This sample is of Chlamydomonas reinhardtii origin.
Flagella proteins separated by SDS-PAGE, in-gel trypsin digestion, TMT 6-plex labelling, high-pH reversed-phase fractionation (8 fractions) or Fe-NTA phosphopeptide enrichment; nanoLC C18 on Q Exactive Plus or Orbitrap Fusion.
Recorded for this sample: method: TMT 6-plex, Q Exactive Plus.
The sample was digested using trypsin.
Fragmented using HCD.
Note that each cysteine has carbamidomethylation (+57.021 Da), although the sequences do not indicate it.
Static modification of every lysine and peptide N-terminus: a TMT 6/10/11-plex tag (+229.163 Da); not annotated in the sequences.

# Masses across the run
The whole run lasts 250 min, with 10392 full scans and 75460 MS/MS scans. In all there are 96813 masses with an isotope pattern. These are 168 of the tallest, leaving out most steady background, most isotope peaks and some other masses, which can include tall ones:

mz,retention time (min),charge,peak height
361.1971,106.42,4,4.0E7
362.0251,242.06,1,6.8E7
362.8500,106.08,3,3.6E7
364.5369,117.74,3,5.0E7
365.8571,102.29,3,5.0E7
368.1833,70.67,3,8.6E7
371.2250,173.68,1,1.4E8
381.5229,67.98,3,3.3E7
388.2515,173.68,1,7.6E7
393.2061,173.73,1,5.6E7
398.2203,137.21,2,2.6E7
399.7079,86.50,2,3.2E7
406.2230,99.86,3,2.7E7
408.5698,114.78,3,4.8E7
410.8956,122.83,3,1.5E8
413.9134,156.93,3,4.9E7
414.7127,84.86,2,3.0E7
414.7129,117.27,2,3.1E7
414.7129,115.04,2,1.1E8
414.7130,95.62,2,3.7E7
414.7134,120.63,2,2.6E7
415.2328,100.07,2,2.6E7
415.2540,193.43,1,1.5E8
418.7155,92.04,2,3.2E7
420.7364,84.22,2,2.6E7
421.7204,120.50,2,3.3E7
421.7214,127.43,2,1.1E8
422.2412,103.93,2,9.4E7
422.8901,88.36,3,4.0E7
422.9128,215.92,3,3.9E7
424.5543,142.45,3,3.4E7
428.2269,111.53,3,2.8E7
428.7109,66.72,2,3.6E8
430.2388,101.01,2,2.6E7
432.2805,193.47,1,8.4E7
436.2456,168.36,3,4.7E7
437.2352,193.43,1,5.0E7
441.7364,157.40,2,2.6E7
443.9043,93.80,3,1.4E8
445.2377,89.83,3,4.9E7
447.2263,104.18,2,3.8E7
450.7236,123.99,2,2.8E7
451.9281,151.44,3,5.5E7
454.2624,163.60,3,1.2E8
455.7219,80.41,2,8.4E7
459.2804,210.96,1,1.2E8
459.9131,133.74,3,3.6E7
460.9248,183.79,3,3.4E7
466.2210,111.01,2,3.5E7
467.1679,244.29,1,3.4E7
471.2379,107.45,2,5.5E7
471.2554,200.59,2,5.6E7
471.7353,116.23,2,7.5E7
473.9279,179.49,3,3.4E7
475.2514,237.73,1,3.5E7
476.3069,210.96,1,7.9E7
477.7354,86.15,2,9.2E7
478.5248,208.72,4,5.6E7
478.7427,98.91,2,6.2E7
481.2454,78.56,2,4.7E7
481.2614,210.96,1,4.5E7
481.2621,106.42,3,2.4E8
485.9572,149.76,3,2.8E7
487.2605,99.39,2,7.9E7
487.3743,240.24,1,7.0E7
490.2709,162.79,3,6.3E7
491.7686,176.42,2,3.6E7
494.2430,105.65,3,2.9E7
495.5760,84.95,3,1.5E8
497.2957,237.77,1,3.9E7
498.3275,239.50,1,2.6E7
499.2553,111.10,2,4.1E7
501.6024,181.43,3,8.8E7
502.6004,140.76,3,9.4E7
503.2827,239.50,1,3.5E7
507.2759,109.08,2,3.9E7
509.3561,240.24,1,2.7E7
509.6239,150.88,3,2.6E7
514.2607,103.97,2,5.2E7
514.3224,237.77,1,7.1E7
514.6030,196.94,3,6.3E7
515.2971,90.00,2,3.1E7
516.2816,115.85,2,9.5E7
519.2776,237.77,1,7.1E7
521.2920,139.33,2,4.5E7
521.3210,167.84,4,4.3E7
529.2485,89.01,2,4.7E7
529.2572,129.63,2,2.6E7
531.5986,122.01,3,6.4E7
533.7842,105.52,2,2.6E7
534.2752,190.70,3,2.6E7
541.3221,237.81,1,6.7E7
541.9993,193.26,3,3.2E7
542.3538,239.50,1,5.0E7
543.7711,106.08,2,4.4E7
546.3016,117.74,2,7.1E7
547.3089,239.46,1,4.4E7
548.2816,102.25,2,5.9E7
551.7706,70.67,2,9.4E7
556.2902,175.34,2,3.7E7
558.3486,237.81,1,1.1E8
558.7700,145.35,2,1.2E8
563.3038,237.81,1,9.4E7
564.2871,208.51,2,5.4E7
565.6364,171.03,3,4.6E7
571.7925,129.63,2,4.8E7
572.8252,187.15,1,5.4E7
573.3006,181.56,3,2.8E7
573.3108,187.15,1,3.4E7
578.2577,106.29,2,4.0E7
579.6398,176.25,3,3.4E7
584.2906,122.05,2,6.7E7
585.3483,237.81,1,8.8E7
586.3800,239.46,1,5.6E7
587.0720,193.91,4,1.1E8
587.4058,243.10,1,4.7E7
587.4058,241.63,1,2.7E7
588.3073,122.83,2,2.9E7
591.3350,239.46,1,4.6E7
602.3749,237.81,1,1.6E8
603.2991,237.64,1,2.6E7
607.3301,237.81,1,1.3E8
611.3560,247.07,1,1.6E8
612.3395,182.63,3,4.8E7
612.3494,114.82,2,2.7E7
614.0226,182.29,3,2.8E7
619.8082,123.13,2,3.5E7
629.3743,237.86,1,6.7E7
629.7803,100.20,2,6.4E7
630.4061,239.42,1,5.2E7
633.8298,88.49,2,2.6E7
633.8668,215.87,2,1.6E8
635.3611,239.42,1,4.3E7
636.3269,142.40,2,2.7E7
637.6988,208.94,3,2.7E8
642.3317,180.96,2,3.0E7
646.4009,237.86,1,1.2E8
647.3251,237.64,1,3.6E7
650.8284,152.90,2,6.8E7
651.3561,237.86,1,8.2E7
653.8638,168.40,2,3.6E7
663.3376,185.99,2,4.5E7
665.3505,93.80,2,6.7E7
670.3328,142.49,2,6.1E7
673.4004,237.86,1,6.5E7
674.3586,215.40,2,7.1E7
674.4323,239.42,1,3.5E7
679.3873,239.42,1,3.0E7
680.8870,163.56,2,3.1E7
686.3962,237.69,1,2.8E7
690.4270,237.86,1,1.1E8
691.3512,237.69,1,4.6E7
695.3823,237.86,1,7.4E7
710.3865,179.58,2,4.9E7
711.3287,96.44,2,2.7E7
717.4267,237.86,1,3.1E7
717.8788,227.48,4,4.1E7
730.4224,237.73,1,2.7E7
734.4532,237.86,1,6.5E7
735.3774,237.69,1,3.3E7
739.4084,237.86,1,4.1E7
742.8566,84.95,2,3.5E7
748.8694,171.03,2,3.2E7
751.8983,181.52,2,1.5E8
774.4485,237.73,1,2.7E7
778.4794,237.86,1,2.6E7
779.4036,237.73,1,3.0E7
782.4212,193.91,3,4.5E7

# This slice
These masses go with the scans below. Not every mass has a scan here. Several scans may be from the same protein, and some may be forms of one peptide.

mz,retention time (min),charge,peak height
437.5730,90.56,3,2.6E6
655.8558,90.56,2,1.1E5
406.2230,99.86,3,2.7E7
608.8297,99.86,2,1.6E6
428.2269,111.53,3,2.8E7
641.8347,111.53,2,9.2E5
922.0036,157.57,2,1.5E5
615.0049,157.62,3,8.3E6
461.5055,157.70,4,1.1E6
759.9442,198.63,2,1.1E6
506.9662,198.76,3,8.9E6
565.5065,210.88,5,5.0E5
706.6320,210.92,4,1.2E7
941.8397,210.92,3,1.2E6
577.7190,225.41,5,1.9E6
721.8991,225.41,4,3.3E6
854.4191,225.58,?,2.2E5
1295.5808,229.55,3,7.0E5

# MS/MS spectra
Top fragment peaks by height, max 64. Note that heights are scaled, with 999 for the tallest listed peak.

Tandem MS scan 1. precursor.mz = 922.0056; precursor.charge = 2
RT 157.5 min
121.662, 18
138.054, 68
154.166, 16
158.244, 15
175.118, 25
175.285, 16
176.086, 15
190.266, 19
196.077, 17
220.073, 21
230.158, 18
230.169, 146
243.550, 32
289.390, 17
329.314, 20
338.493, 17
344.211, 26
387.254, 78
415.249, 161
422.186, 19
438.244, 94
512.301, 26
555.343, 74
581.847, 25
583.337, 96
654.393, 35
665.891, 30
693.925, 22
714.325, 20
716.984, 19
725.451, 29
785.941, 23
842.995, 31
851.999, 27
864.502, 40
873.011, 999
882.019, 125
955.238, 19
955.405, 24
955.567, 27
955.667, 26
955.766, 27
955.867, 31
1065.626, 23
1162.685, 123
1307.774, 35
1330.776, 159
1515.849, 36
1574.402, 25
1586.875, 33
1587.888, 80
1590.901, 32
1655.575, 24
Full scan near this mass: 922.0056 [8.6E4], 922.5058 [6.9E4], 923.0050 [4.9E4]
Match: GGAPAPGAAAKPPS(ph)R
Estimated confidence: 99%
Protein: Uncharacterized protein (CHLRE_07g350350v5, A8IU61)
Explained peaks:
p-H3PO4²⁺	873.011
b3	415.249
y12-H3PO4	1330.776
intact tag	230.169
y10-H3PO4	1162.685
b5	583.337
y4-H3PO4	438.244
a3	387.254
a5	555.343
b11	1307.774
b11²⁺	654.393
y12-H3PO4²⁺	665.891
internal PGAAAK	725.451
b4	512.301
b2	344.211
y10-H3PO4²⁺	581.847
y1	175.118
y9-H3PO4	1065.626

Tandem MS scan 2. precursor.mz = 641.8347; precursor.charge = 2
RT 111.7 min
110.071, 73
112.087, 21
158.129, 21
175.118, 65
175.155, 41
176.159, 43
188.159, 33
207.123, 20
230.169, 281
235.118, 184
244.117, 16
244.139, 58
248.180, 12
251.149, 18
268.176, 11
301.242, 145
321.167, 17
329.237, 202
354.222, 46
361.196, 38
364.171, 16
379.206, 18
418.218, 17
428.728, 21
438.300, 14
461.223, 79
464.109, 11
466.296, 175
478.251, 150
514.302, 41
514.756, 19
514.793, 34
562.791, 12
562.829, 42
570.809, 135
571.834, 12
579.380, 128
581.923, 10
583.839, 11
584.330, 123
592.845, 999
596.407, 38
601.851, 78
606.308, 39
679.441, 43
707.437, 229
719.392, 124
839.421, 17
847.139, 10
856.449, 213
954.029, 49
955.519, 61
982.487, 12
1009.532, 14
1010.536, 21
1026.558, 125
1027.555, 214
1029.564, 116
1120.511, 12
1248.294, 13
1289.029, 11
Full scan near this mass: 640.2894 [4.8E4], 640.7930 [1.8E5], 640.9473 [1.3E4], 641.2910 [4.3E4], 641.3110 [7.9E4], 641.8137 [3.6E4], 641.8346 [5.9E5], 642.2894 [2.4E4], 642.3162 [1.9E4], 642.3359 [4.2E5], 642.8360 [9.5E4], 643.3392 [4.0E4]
Match: VHLQPHS(ph)R
Estimated confidence: 99%
Protein: Uncharacterized protein (CHLRE_07g350350v5, A8IU61)
Explained peaks:
p-H3PO4²⁺	592.845
intact tag	230.169
b4	707.437
y7-H3PO4	856.449
b1	329.237
internal PH	235.118
b2	466.296
y4-H3PO4	478.251
a1	301.242
b3	579.380
y6-H3PO4	719.392
immonium H	110.071
y1	175.118
y2-H3PO4	244.139
b4²⁺	354.222
a4	679.441
y5-H3PO4	606.308
immonium R-NH3	112.087
y7-H3PO4²⁺	428.728
internal PH-CO	207.123
internal HLQ	379.206
internal HL	251.149
a2	438.300

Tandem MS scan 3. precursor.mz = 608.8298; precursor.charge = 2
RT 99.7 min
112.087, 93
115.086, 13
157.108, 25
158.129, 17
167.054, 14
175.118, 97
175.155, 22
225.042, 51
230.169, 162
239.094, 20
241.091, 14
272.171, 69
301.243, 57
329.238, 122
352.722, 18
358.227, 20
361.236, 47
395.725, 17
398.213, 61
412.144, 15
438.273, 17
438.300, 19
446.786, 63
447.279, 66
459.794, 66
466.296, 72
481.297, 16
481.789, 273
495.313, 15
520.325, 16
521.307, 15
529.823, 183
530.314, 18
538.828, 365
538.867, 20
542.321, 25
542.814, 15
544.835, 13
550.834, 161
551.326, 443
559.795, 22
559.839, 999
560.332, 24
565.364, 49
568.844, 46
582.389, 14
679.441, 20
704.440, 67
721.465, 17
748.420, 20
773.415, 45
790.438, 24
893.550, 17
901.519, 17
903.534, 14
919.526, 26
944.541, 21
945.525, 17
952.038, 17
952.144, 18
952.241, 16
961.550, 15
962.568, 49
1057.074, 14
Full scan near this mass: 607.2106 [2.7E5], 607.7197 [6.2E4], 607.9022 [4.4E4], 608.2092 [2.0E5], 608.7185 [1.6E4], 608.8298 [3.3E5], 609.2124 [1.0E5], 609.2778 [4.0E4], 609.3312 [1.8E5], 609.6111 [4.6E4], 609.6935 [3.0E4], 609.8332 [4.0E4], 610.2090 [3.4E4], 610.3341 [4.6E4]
Match: VHVRPGS(ph)R
Estimated confidence: 99%
Protein: Uncharacterized protein (CHLRE_07g350350v5, A8IU61)
Explained peaks:
p-H3PO4²⁺	559.839
intact tag	230.169
b1	329.238
y1	175.118
immonium R-NH3	112.087
b2	466.296
b4-NH3	704.440
y4-H3PO4	398.213
a1	301.243
b3	565.364
b4²⁺	361.236
y1-H2O	157.108
y7-H3PO4	790.438
a2	438.300
b4-NH3²⁺	352.722
b4	721.465
y7-H3PO4²⁺	395.725
b6²⁺	438.273

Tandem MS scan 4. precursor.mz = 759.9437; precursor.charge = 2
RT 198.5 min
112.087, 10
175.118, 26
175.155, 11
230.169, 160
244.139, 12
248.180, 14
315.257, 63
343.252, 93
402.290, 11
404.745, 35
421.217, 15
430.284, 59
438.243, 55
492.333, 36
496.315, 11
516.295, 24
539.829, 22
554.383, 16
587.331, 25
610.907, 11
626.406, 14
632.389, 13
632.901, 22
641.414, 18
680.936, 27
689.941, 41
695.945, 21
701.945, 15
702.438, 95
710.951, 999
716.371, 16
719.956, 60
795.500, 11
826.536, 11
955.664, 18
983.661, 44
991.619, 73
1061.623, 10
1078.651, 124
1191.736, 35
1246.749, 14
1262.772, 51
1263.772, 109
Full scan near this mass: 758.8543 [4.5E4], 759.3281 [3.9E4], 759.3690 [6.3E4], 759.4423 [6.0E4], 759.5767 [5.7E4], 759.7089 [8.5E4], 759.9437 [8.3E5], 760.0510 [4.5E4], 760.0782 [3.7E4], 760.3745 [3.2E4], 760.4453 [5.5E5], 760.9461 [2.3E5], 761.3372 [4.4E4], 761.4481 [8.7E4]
Match: ISPVKPPS(ph)R
Estimated confidence: 99%
Protein: Uncharacterized protein (CHLRE_07g350350v5, A8IU61)
Explained peaks:
p-H3PO4²⁺	710.951
intact tag	230.169
y8-H3PO4	1078.651
b1	343.252
y7-H3PO4	991.619
a1	315.257
b2	430.284
y4-H3PO4	438.243
b5	983.661
b5²⁺	492.333
y1	175.118
y8-H3PO4²⁺	539.829
internal SPVK	641.414
a5	955.664
internal PVK	554.383
b4	626.406
y2-H3PO4	244.139
a2	402.290
y5-H3PO4	795.500
y7-H3PO4²⁺	496.315
immonium R-NH3	112.087

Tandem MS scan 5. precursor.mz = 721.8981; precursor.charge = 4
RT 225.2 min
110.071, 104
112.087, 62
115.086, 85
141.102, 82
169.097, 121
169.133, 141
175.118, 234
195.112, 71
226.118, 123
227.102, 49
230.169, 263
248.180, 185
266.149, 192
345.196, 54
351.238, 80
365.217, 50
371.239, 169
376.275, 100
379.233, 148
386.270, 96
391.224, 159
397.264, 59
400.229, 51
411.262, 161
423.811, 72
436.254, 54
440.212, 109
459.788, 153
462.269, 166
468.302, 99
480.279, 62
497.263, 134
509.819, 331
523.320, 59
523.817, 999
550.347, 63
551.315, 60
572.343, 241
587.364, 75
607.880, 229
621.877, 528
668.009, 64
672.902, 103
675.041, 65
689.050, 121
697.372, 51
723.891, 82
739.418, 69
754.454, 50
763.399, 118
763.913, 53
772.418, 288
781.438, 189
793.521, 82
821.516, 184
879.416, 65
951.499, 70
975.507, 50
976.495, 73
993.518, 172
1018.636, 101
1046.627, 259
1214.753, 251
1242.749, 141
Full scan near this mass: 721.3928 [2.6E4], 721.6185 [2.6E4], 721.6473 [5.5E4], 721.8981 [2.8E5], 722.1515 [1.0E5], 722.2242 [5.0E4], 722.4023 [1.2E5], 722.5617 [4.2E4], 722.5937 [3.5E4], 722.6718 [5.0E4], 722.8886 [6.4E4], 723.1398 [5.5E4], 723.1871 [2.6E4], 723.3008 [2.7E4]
Match: RPPVAAPQPVPPALTAPDGAGRS(ph)PVR selected as M+1
Estimated confidence: 90%
Protein: Uncharacterized protein (CHLRE_07g350350v5, A8IU61)
Explained peaks:
b8²⁺	523.817
b10²⁺	621.877
y16-H3PO4²⁺	772.418
intact tag	230.169
b8	1046.627
a10	1214.753
b9²⁺	572.343
y1	175.118
internal PPA	266.149
y8-H3PO4	781.438
b6	821.516
y10-H3PO4	993.518
y3	371.239
internal PVPPA	462.269
b6²⁺	411.262
y8-H3PO4²⁺	391.224
b7²⁺	459.788
internal PPAL	379.233
b10	1242.749
y10-H3PO4²⁺	497.263
internal PQ	226.118
internal AP	169.097
y8²⁺	440.212
a8	1018.636
b1	386.270
y15-H3PO4²⁺	723.891
a6	793.521
internal AP-CO	141.102
internal PP	195.112
y8	879.416
internal PPALT	480.279
immonium R-NH3	112.087
internal PPALTA	551.315
internal PPVAA	436.254
internal PPVA	365.217
b13²⁺	754.454

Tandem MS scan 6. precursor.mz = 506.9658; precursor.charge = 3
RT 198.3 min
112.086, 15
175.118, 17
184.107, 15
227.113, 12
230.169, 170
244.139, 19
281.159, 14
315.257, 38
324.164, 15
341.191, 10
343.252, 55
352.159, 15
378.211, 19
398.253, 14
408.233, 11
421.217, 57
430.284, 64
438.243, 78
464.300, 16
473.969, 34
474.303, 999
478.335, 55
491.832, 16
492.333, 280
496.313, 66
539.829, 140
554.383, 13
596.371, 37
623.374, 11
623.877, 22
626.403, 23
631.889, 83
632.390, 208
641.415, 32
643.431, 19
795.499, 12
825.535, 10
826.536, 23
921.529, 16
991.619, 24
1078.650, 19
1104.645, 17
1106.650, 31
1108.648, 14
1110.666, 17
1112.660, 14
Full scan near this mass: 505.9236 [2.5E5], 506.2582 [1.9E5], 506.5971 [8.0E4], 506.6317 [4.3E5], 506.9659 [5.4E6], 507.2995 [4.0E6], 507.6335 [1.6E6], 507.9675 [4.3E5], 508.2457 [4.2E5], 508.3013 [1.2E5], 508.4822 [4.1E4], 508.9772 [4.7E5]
Same neutral mass as scan 4, at another charge and at about the same time. The peaks in common include that scan's b1, b2, b4, b5²⁺ and y1.
Match: ISPVKPPS(ph)R
Estimated confidence: 99%
Protein: Uncharacterized protein (CHLRE_07g350350v5, A8IU61)
Explained peaks:
p-H3PO4³⁺	474.303
b5²⁺	492.333
intact tag	230.169
y8-H3PO4²⁺	539.829
y4-H3PO4	438.243
y7-H3PO4²⁺	496.313
b2	430.284
b1	343.252
a1	315.257
internal SPVK	641.415
y7-H3PO4	991.619
b4	626.403
y8-H3PO4	1078.650
y2-H3PO4	244.139
y1	175.118
immonium R-NH3	112.086
y5-H3PO4²⁺	398.253
internal PVK	554.383
y5-H3PO4	795.499
y3-H3PO4	341.191

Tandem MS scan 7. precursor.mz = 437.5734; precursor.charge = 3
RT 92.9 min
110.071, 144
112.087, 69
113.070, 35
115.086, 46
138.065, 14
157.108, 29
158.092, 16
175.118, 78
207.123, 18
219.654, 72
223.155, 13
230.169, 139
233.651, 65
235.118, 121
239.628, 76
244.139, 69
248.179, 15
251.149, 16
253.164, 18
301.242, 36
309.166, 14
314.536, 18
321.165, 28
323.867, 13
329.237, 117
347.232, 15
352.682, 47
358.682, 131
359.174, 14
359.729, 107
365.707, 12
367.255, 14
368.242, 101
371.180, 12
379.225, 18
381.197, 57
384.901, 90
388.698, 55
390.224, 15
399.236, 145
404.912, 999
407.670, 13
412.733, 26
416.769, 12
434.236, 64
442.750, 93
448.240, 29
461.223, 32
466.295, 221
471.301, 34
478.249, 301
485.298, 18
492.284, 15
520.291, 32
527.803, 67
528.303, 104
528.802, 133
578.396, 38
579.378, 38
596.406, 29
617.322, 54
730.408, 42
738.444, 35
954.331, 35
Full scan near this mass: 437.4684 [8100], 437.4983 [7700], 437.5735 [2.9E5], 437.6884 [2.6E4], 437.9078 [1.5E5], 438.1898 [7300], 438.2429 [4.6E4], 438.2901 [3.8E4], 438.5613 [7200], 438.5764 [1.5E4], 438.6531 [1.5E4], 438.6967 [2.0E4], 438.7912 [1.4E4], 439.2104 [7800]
Match: VHLRPHS(ph)R
Estimated confidence: 99%
Protein: Uncharacterized protein (CHLRE_07g350350v5, A8IU61)
Explained peaks:
p-H3PO4³⁺	404.912
y4-H3PO4	478.249
b2	466.295
immonium H	110.071
intact tag	230.169
internal PH	235.118
b1	329.237
b4-NH3²⁺	359.729
b4²⁺	368.242
y7-H3PO4²⁺	442.750
y1	175.118
y4-H3PO4²⁺	239.628
y2-H3PO4	244.139
immonium R-NH3	112.087
b2²⁺	233.651
y3-H3PO4	381.197
b3	579.378
a1	301.242
y1-H2O	157.108
internal PH-CO	207.123
b6²⁺	485.298
internal HL	251.149
y1-NH3	158.092
internal HL-CO	223.155
b5²⁺	416.769

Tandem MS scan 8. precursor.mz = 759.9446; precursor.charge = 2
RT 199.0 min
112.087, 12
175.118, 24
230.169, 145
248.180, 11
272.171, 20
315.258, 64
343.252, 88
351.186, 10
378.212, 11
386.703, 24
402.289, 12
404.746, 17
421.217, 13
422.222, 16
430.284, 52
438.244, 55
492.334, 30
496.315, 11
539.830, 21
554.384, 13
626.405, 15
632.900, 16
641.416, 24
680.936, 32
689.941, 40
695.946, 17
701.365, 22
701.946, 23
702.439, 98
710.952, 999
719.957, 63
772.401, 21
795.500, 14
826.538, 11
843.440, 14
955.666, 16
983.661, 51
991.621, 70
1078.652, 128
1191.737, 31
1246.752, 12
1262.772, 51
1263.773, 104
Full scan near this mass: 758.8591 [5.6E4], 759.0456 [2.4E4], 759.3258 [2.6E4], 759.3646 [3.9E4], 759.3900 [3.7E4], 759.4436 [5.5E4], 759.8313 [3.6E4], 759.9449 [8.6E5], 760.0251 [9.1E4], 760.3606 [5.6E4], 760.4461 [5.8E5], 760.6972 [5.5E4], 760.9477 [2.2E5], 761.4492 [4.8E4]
The same neutral mass as scan 6, in a different charge state. Shared peaks include that scan's b1, b2, b4, b5²⁺ and y1.
Match: ISPVKPPS(ph)R
Estimated confidence: 99%
Protein: Uncharacterized protein (CHLRE_07g350350v5, A8IU61)
Explained peaks:
p-H3PO4²⁺	710.952
intact tag	230.169
y8-H3PO4	1078.652
b1	343.252
y7-H3PO4	991.621
a1	315.258
y4-H3PO4	438.244
b2	430.284
b5	983.661
b5²⁺	492.334
internal SPVK	641.416
y1	175.118
y8-H3PO4²⁺	539.830
a5	955.666
b4	626.405
y5-H3PO4	795.500
internal PVK	554.384
immonium R-NH3	112.087
a2	402.289
y7-H3PO4²⁺	496.315

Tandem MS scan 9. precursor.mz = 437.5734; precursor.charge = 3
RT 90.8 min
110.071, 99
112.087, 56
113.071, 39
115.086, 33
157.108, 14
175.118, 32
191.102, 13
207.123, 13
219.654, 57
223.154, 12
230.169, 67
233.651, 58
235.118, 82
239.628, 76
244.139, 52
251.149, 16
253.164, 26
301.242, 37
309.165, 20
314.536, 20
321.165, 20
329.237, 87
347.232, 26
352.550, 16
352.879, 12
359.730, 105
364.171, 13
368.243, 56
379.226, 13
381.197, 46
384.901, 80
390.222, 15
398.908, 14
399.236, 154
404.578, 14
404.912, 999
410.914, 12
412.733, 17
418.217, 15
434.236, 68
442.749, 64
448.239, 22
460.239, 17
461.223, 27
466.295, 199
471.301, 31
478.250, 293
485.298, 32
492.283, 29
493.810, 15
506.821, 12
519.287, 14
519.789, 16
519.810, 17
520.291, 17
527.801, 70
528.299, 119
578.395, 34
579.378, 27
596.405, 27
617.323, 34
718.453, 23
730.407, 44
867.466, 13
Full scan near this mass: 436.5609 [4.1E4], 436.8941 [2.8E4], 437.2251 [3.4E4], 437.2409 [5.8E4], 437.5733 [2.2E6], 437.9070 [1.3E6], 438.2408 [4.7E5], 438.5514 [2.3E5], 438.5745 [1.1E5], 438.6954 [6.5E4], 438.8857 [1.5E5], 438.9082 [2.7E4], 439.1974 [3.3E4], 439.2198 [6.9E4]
The same precursor as scan 7, but 2 min earlier. Shared peaks include that scan's b1, b2, b2²⁺, b3, b4²⁺, b6²⁺ and y1.
Match: VHLRPHS(ph)R
Estimated confidence: 99%
Protein: Uncharacterized protein (CHLRE_07g350350v5, A8IU61)
Explained peaks:
p-H3PO4³⁺	404.912
y4-H3PO4	478.250
b2	466.295
b4-NH3²⁺	359.730
immonium H	110.071
b1	329.237
internal PH	235.118
y4-H3PO4²⁺	239.628
intact tag	230.169
y7-H3PO4²⁺	442.749
b2²⁺	233.651
immonium R-NH3	112.087
b4²⁺	368.243
y2-H3PO4	244.139
y3-H3PO4	381.197
a1	301.242
y1	175.118
b6²⁺	485.298
b3	579.378
b4-NH3	718.453
b7-H3PO4²⁺	519.810
internal HL	251.149
y1-H2O	157.108
y3-H3PO4²⁺	191.102
internal PH-CO	207.123
internal HL-CO	223.154

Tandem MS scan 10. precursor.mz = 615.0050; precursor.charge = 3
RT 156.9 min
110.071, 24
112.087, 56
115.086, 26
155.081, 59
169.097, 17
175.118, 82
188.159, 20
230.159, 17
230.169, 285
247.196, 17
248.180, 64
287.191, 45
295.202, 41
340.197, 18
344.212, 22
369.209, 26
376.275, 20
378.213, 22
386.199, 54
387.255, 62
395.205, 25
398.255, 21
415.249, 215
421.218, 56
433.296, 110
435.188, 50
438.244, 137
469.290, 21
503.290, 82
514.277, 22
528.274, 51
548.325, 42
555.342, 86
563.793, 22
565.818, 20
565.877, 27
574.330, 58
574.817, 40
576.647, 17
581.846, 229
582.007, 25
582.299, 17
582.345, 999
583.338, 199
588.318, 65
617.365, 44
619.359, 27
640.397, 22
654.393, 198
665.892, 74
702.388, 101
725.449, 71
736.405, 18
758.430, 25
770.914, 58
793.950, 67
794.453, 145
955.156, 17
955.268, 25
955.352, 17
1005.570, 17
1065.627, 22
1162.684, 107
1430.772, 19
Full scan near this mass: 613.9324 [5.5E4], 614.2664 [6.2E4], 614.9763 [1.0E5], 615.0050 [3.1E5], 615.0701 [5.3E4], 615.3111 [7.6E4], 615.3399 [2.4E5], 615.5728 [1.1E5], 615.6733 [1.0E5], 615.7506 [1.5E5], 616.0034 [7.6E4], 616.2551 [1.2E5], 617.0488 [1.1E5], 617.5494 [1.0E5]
The same neutral mass as scan 1, in a different charge state. Recurring here: scan 1's b2, b3, b5, b11²⁺ and y1.
Match: GGAPAPGAAAKPPS(ph)R
Estimated confidence: 99%
Protein: Uncharacterized protein (CHLRE_07g350350v5, A8IU61)
Explained peaks:
p-H3PO4³⁺	582.345
intact tag	230.169
y10-H3PO4²⁺	581.846
b3	415.249
b5	583.338
b11²⁺	654.393
y4-H3PO4	438.244
y10-H3PO4	1162.684
a5	555.342
y1	175.118
y12-H3PO4²⁺	665.892
internal PGAAAK	725.449
a3	387.255
internal PG	155.081
immonium R-NH3	112.087
b1	287.191
y11-H3PO4²⁺	617.365
y9-H3PO4	1065.627
b2	344.212
y5-H3PO4²⁺	398.255
y7-H3PO4²⁺	469.290
internal AP	169.097

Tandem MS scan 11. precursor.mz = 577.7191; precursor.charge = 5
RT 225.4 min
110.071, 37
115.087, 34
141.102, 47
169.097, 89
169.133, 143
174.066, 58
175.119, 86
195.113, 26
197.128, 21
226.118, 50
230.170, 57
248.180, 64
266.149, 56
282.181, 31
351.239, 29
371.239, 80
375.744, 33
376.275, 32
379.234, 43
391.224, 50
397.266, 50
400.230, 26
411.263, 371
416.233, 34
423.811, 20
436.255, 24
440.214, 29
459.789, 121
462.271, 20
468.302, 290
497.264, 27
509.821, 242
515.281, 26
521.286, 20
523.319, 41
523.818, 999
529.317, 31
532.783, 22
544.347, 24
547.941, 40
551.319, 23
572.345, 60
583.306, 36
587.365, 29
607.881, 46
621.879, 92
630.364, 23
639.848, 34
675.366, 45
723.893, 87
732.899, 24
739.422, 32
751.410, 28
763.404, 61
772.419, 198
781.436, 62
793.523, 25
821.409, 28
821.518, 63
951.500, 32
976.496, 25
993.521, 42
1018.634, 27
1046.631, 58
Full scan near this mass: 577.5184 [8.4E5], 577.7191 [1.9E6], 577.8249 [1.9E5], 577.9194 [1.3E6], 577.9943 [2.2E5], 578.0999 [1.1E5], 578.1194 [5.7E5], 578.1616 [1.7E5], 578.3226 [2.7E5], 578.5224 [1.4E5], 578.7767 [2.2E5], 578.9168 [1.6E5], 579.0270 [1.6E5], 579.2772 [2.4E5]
Match: RPPVAAPQPVPPALTAPDGAGRS(ph)PVR selected as M+1
Estimated confidence: 99%
Protein: Uncharacterized protein (CHLRE_07g350350v5, A8IU61)
Explained peaks:
b8²⁺	523.818
b6²⁺	411.263
y16-H3PO4²⁺	772.419
internal PV-CO	169.133
b7²⁺	459.789
b10²⁺	621.879
internal AP	169.097
y15-H3PO4²⁺	723.893
y1	175.119
y3	371.239
b6	821.518
y8-H3PO4	781.436
b9²⁺	572.345
b8	1046.631
intact tag	230.170
internal PPA	266.149
internal PQ	226.118
y8-H3PO4²⁺	391.224
internal AP-CO	141.102
y14-H3PO4²⁺	675.366
internal PPAL	379.234
y10-H3PO4	993.521
y16³⁺	547.941
y12-H3PO4²⁺	583.306
y13-H3PO4²⁺	639.848
b5²⁺	375.744
b3-NH3²⁺	282.181
y8²⁺	440.214
y16²⁺	821.409
a8	1018.634
y10-H3PO4²⁺	497.264
internal PP	195.113
a6	793.523
internal PPVAA	436.255
internal PPALTA	551.319
y11-H3PO4²⁺	532.783
internal PV	197.128
internal PVPPA	462.271

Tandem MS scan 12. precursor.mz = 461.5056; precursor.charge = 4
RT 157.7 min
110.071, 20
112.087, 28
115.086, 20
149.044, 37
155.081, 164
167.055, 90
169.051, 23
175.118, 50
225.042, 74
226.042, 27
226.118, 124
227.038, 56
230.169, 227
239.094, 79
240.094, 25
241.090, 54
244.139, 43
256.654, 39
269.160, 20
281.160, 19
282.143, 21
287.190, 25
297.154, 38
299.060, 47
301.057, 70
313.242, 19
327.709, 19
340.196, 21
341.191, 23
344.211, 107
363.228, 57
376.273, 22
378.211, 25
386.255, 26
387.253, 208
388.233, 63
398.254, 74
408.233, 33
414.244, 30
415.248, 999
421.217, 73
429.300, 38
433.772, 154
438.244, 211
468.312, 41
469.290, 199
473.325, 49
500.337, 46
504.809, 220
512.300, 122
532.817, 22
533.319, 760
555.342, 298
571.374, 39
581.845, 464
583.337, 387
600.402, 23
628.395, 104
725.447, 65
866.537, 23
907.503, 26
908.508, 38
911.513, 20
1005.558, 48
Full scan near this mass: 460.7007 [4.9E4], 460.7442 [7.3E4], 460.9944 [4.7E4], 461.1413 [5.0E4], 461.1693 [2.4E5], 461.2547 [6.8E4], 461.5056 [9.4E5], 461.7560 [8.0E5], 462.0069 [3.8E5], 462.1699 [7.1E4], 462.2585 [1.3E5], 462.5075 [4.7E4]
Same neutral mass as scan 10, in a different charge state. Recurring here: that scan's b1, b2, b3, b5 and y1.
Match: GGAPAPGAAAKPPS(ph)R
Estimated confidence: 99%
Protein: Uncharacterized protein (CHLRE_07g350350v5, A8IU61)
Explained peaks:
b3	415.248
y9-H3PO4²⁺	533.319
y10-H3PO4²⁺	581.845
b5	583.337
a5	555.342
intact tag	230.169
y8-H3PO4²⁺	504.809
y4-H3PO4	438.244
a3	387.253
y7-H3PO4²⁺	469.290
internal PG	155.081
y6-H3PO4²⁺	433.772
internal GAP	226.118
b4	512.300
b2	344.211
y5-H3PO4²⁺	398.254
internal PGAAAK	725.447
y1	175.118
internal AAK	500.337
y2-H3PO4	244.139
internal AAAK	571.374
internal AK	429.300
internal GAPA	297.154
immonium R-NH3	112.087
b1	287.190
y6-H3PO4	866.537
y3-H3PO4	341.191

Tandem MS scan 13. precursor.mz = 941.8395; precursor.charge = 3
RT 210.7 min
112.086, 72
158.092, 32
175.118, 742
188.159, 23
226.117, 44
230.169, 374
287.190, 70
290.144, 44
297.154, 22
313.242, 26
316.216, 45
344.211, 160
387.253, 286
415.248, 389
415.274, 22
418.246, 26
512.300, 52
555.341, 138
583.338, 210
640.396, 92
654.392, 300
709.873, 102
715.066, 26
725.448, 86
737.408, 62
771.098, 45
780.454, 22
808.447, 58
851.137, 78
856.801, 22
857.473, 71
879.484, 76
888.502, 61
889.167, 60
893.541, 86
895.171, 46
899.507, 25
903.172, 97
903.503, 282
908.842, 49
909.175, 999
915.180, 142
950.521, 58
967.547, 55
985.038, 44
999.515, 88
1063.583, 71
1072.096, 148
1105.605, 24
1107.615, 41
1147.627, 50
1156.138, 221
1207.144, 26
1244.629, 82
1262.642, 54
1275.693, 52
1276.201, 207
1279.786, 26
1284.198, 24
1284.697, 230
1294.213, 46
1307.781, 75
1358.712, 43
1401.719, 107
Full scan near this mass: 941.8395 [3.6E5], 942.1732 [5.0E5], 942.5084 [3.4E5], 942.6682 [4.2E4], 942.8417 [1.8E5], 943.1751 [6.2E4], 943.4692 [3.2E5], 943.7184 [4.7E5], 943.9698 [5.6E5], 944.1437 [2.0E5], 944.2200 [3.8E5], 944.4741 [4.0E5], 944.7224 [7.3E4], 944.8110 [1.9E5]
Against scan 1, this peptide measures about 980.50 Da heavier. The peaks in common include scan 1's b2, b3, b4, b5, b11, b11²⁺ and y1.
Match: GGAPAPGAAAKPPS(ph)RGGPAGGSILDR
Estimated confidence: 95%
Protein: Uncharacterized protein (CHLRE_07g350350v5, A8IU61)
Explained peaks:
p-H3PO4³⁺	909.175
y1	175.118
b3	415.248
intact tag	230.169
b11²⁺	654.392
a3	387.253
y23-H3PO4²⁺	1156.138
b5	583.338
b25-H3PO4²⁺	1276.201
b2	344.211
y21-H3PO4²⁺	1072.096
a5	555.341
y15-H3PO4²⁺	709.873
y11	999.515
internal PGAAAK	725.448
b9	879.484
b11	1307.781
immonium R-NH3	112.086
b1	287.190
b7	737.408
y16-H3PO4²⁺	888.502
b8	808.447
b10	950.521
b4	512.300
a2	316.216
internal GAP	226.117
y2	290.144
y22-H3PO4²⁺	1107.615
y1-NH3	158.092
a11	1279.786
b22-H3PO4²⁺	1105.605
a8	780.454
internal GAPA	297.154

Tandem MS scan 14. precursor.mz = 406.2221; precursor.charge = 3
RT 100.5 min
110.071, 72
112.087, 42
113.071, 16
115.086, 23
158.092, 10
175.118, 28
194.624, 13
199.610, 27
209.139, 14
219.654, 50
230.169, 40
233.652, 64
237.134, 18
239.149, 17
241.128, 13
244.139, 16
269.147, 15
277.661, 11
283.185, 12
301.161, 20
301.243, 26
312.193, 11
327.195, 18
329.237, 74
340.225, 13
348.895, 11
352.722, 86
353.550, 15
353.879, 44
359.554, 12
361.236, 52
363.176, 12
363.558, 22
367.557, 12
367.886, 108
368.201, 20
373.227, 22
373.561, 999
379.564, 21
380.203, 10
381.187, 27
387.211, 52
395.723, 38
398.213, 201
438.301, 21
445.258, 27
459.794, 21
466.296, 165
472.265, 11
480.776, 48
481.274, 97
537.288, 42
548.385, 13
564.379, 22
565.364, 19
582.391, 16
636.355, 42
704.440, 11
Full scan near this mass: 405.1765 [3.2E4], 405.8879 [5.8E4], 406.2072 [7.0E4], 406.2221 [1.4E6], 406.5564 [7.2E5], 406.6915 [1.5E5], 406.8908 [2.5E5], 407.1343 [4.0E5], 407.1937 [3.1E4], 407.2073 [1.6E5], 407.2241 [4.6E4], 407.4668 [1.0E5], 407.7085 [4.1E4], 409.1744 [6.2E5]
Same neutral mass as scan 3, in a different charge state. Recurring here: that scan's b1, b2, b3, b4²⁺ and y1.
Match: VHVRPGS(ph)R
Estimated confidence: 99%
Protein: Uncharacterized protein (CHLRE_07g350350v5, A8IU61)
Explained peaks:
p-H3PO4³⁺	373.561
y4-H3PO4	398.213
b2	466.296
b4-NH3²⁺	352.722
b1	329.237
immonium H	110.071
b2²⁺	233.652
b4²⁺	361.236
immonium R-NH3	112.087
intact tag	230.169
y7-H3PO4²⁺	395.723
y1	175.118
y4-H3PO4²⁺	199.610
a1	301.243
a2	438.301
y3-H3PO4	301.161
b3	565.364
y6-H3PO4²⁺	327.195
internal HV	237.134
y2-H3PO4	244.139
internal HV-CO	209.139
b3²⁺	283.185
b4-NH3	704.440
y5-H3PO4²⁺	277.661
y1-NH3	158.092

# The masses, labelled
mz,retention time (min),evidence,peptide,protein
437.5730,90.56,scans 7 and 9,VHLRPHS(ph)R,Uncharacterized protein (A8IU61)
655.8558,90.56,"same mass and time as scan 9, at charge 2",VHLRPHS(ph)R,Uncharacterized protein (A8IU61)
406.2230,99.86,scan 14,VHVRPGS(ph)R,Uncharacterized protein (A8IU61)
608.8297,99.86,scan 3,VHVRPGS(ph)R,Uncharacterized protein (A8IU61)
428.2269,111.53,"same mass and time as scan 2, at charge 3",VHLQPHS(ph)R,Uncharacterized protein (A8IU61)
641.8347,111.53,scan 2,VHLQPHS(ph)R,Uncharacterized protein (A8IU61)
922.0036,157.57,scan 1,GGAPAPGAAAKPPS(ph)R,Uncharacterized protein (A8IU61)
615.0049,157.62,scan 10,GGAPAPGAAAKPPS(ph)R,Uncharacterized protein (A8IU61)
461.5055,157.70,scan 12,GGAPAPGAAAKPPS(ph)R,Uncharacterized protein (A8IU61)
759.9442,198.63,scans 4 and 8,ISPVKPPS(ph)R,Uncharacterized protein (A8IU61)
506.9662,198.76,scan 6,ISPVKPPS(ph)R,Uncharacterized protein (A8IU61)
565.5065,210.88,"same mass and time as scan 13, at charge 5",GGAPAPGAAAKPPS(ph)RGGPAGGSILDR,Uncharacterized protein (A8IU61)
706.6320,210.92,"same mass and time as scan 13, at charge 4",GGAPAPGAAAKPPS(ph)RGGPAGGSILDR,Uncharacterized protein (A8IU61)
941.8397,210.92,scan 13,GGAPAPGAAAKPPS(ph)RGGPAGGSILDR,Uncharacterized protein (A8IU61)
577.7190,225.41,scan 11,RPPVAAPQPVPPALTAPDGAGRS(ph)PVR selected as M+1,Uncharacterized protein (A8IU61)
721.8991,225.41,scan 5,RPPVAAPQPVPPALTAPDGAGRS(ph)PVR selected as M+1,Uncharacterized protein (A8IU61)
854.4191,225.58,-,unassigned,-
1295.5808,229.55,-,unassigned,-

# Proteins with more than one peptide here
- Scans 1, 2, 3, 4, 5, 6, 7, 8, 9, 10, 11, 12, 13 and 14: 7 peptides of Uncharacterized protein (CHLRE_07g350350v5, A8IU61). These scans cover residues 754-788, 923-930, 1001-1026, 1068-1075 and 1274-1281 of its 1301 residues.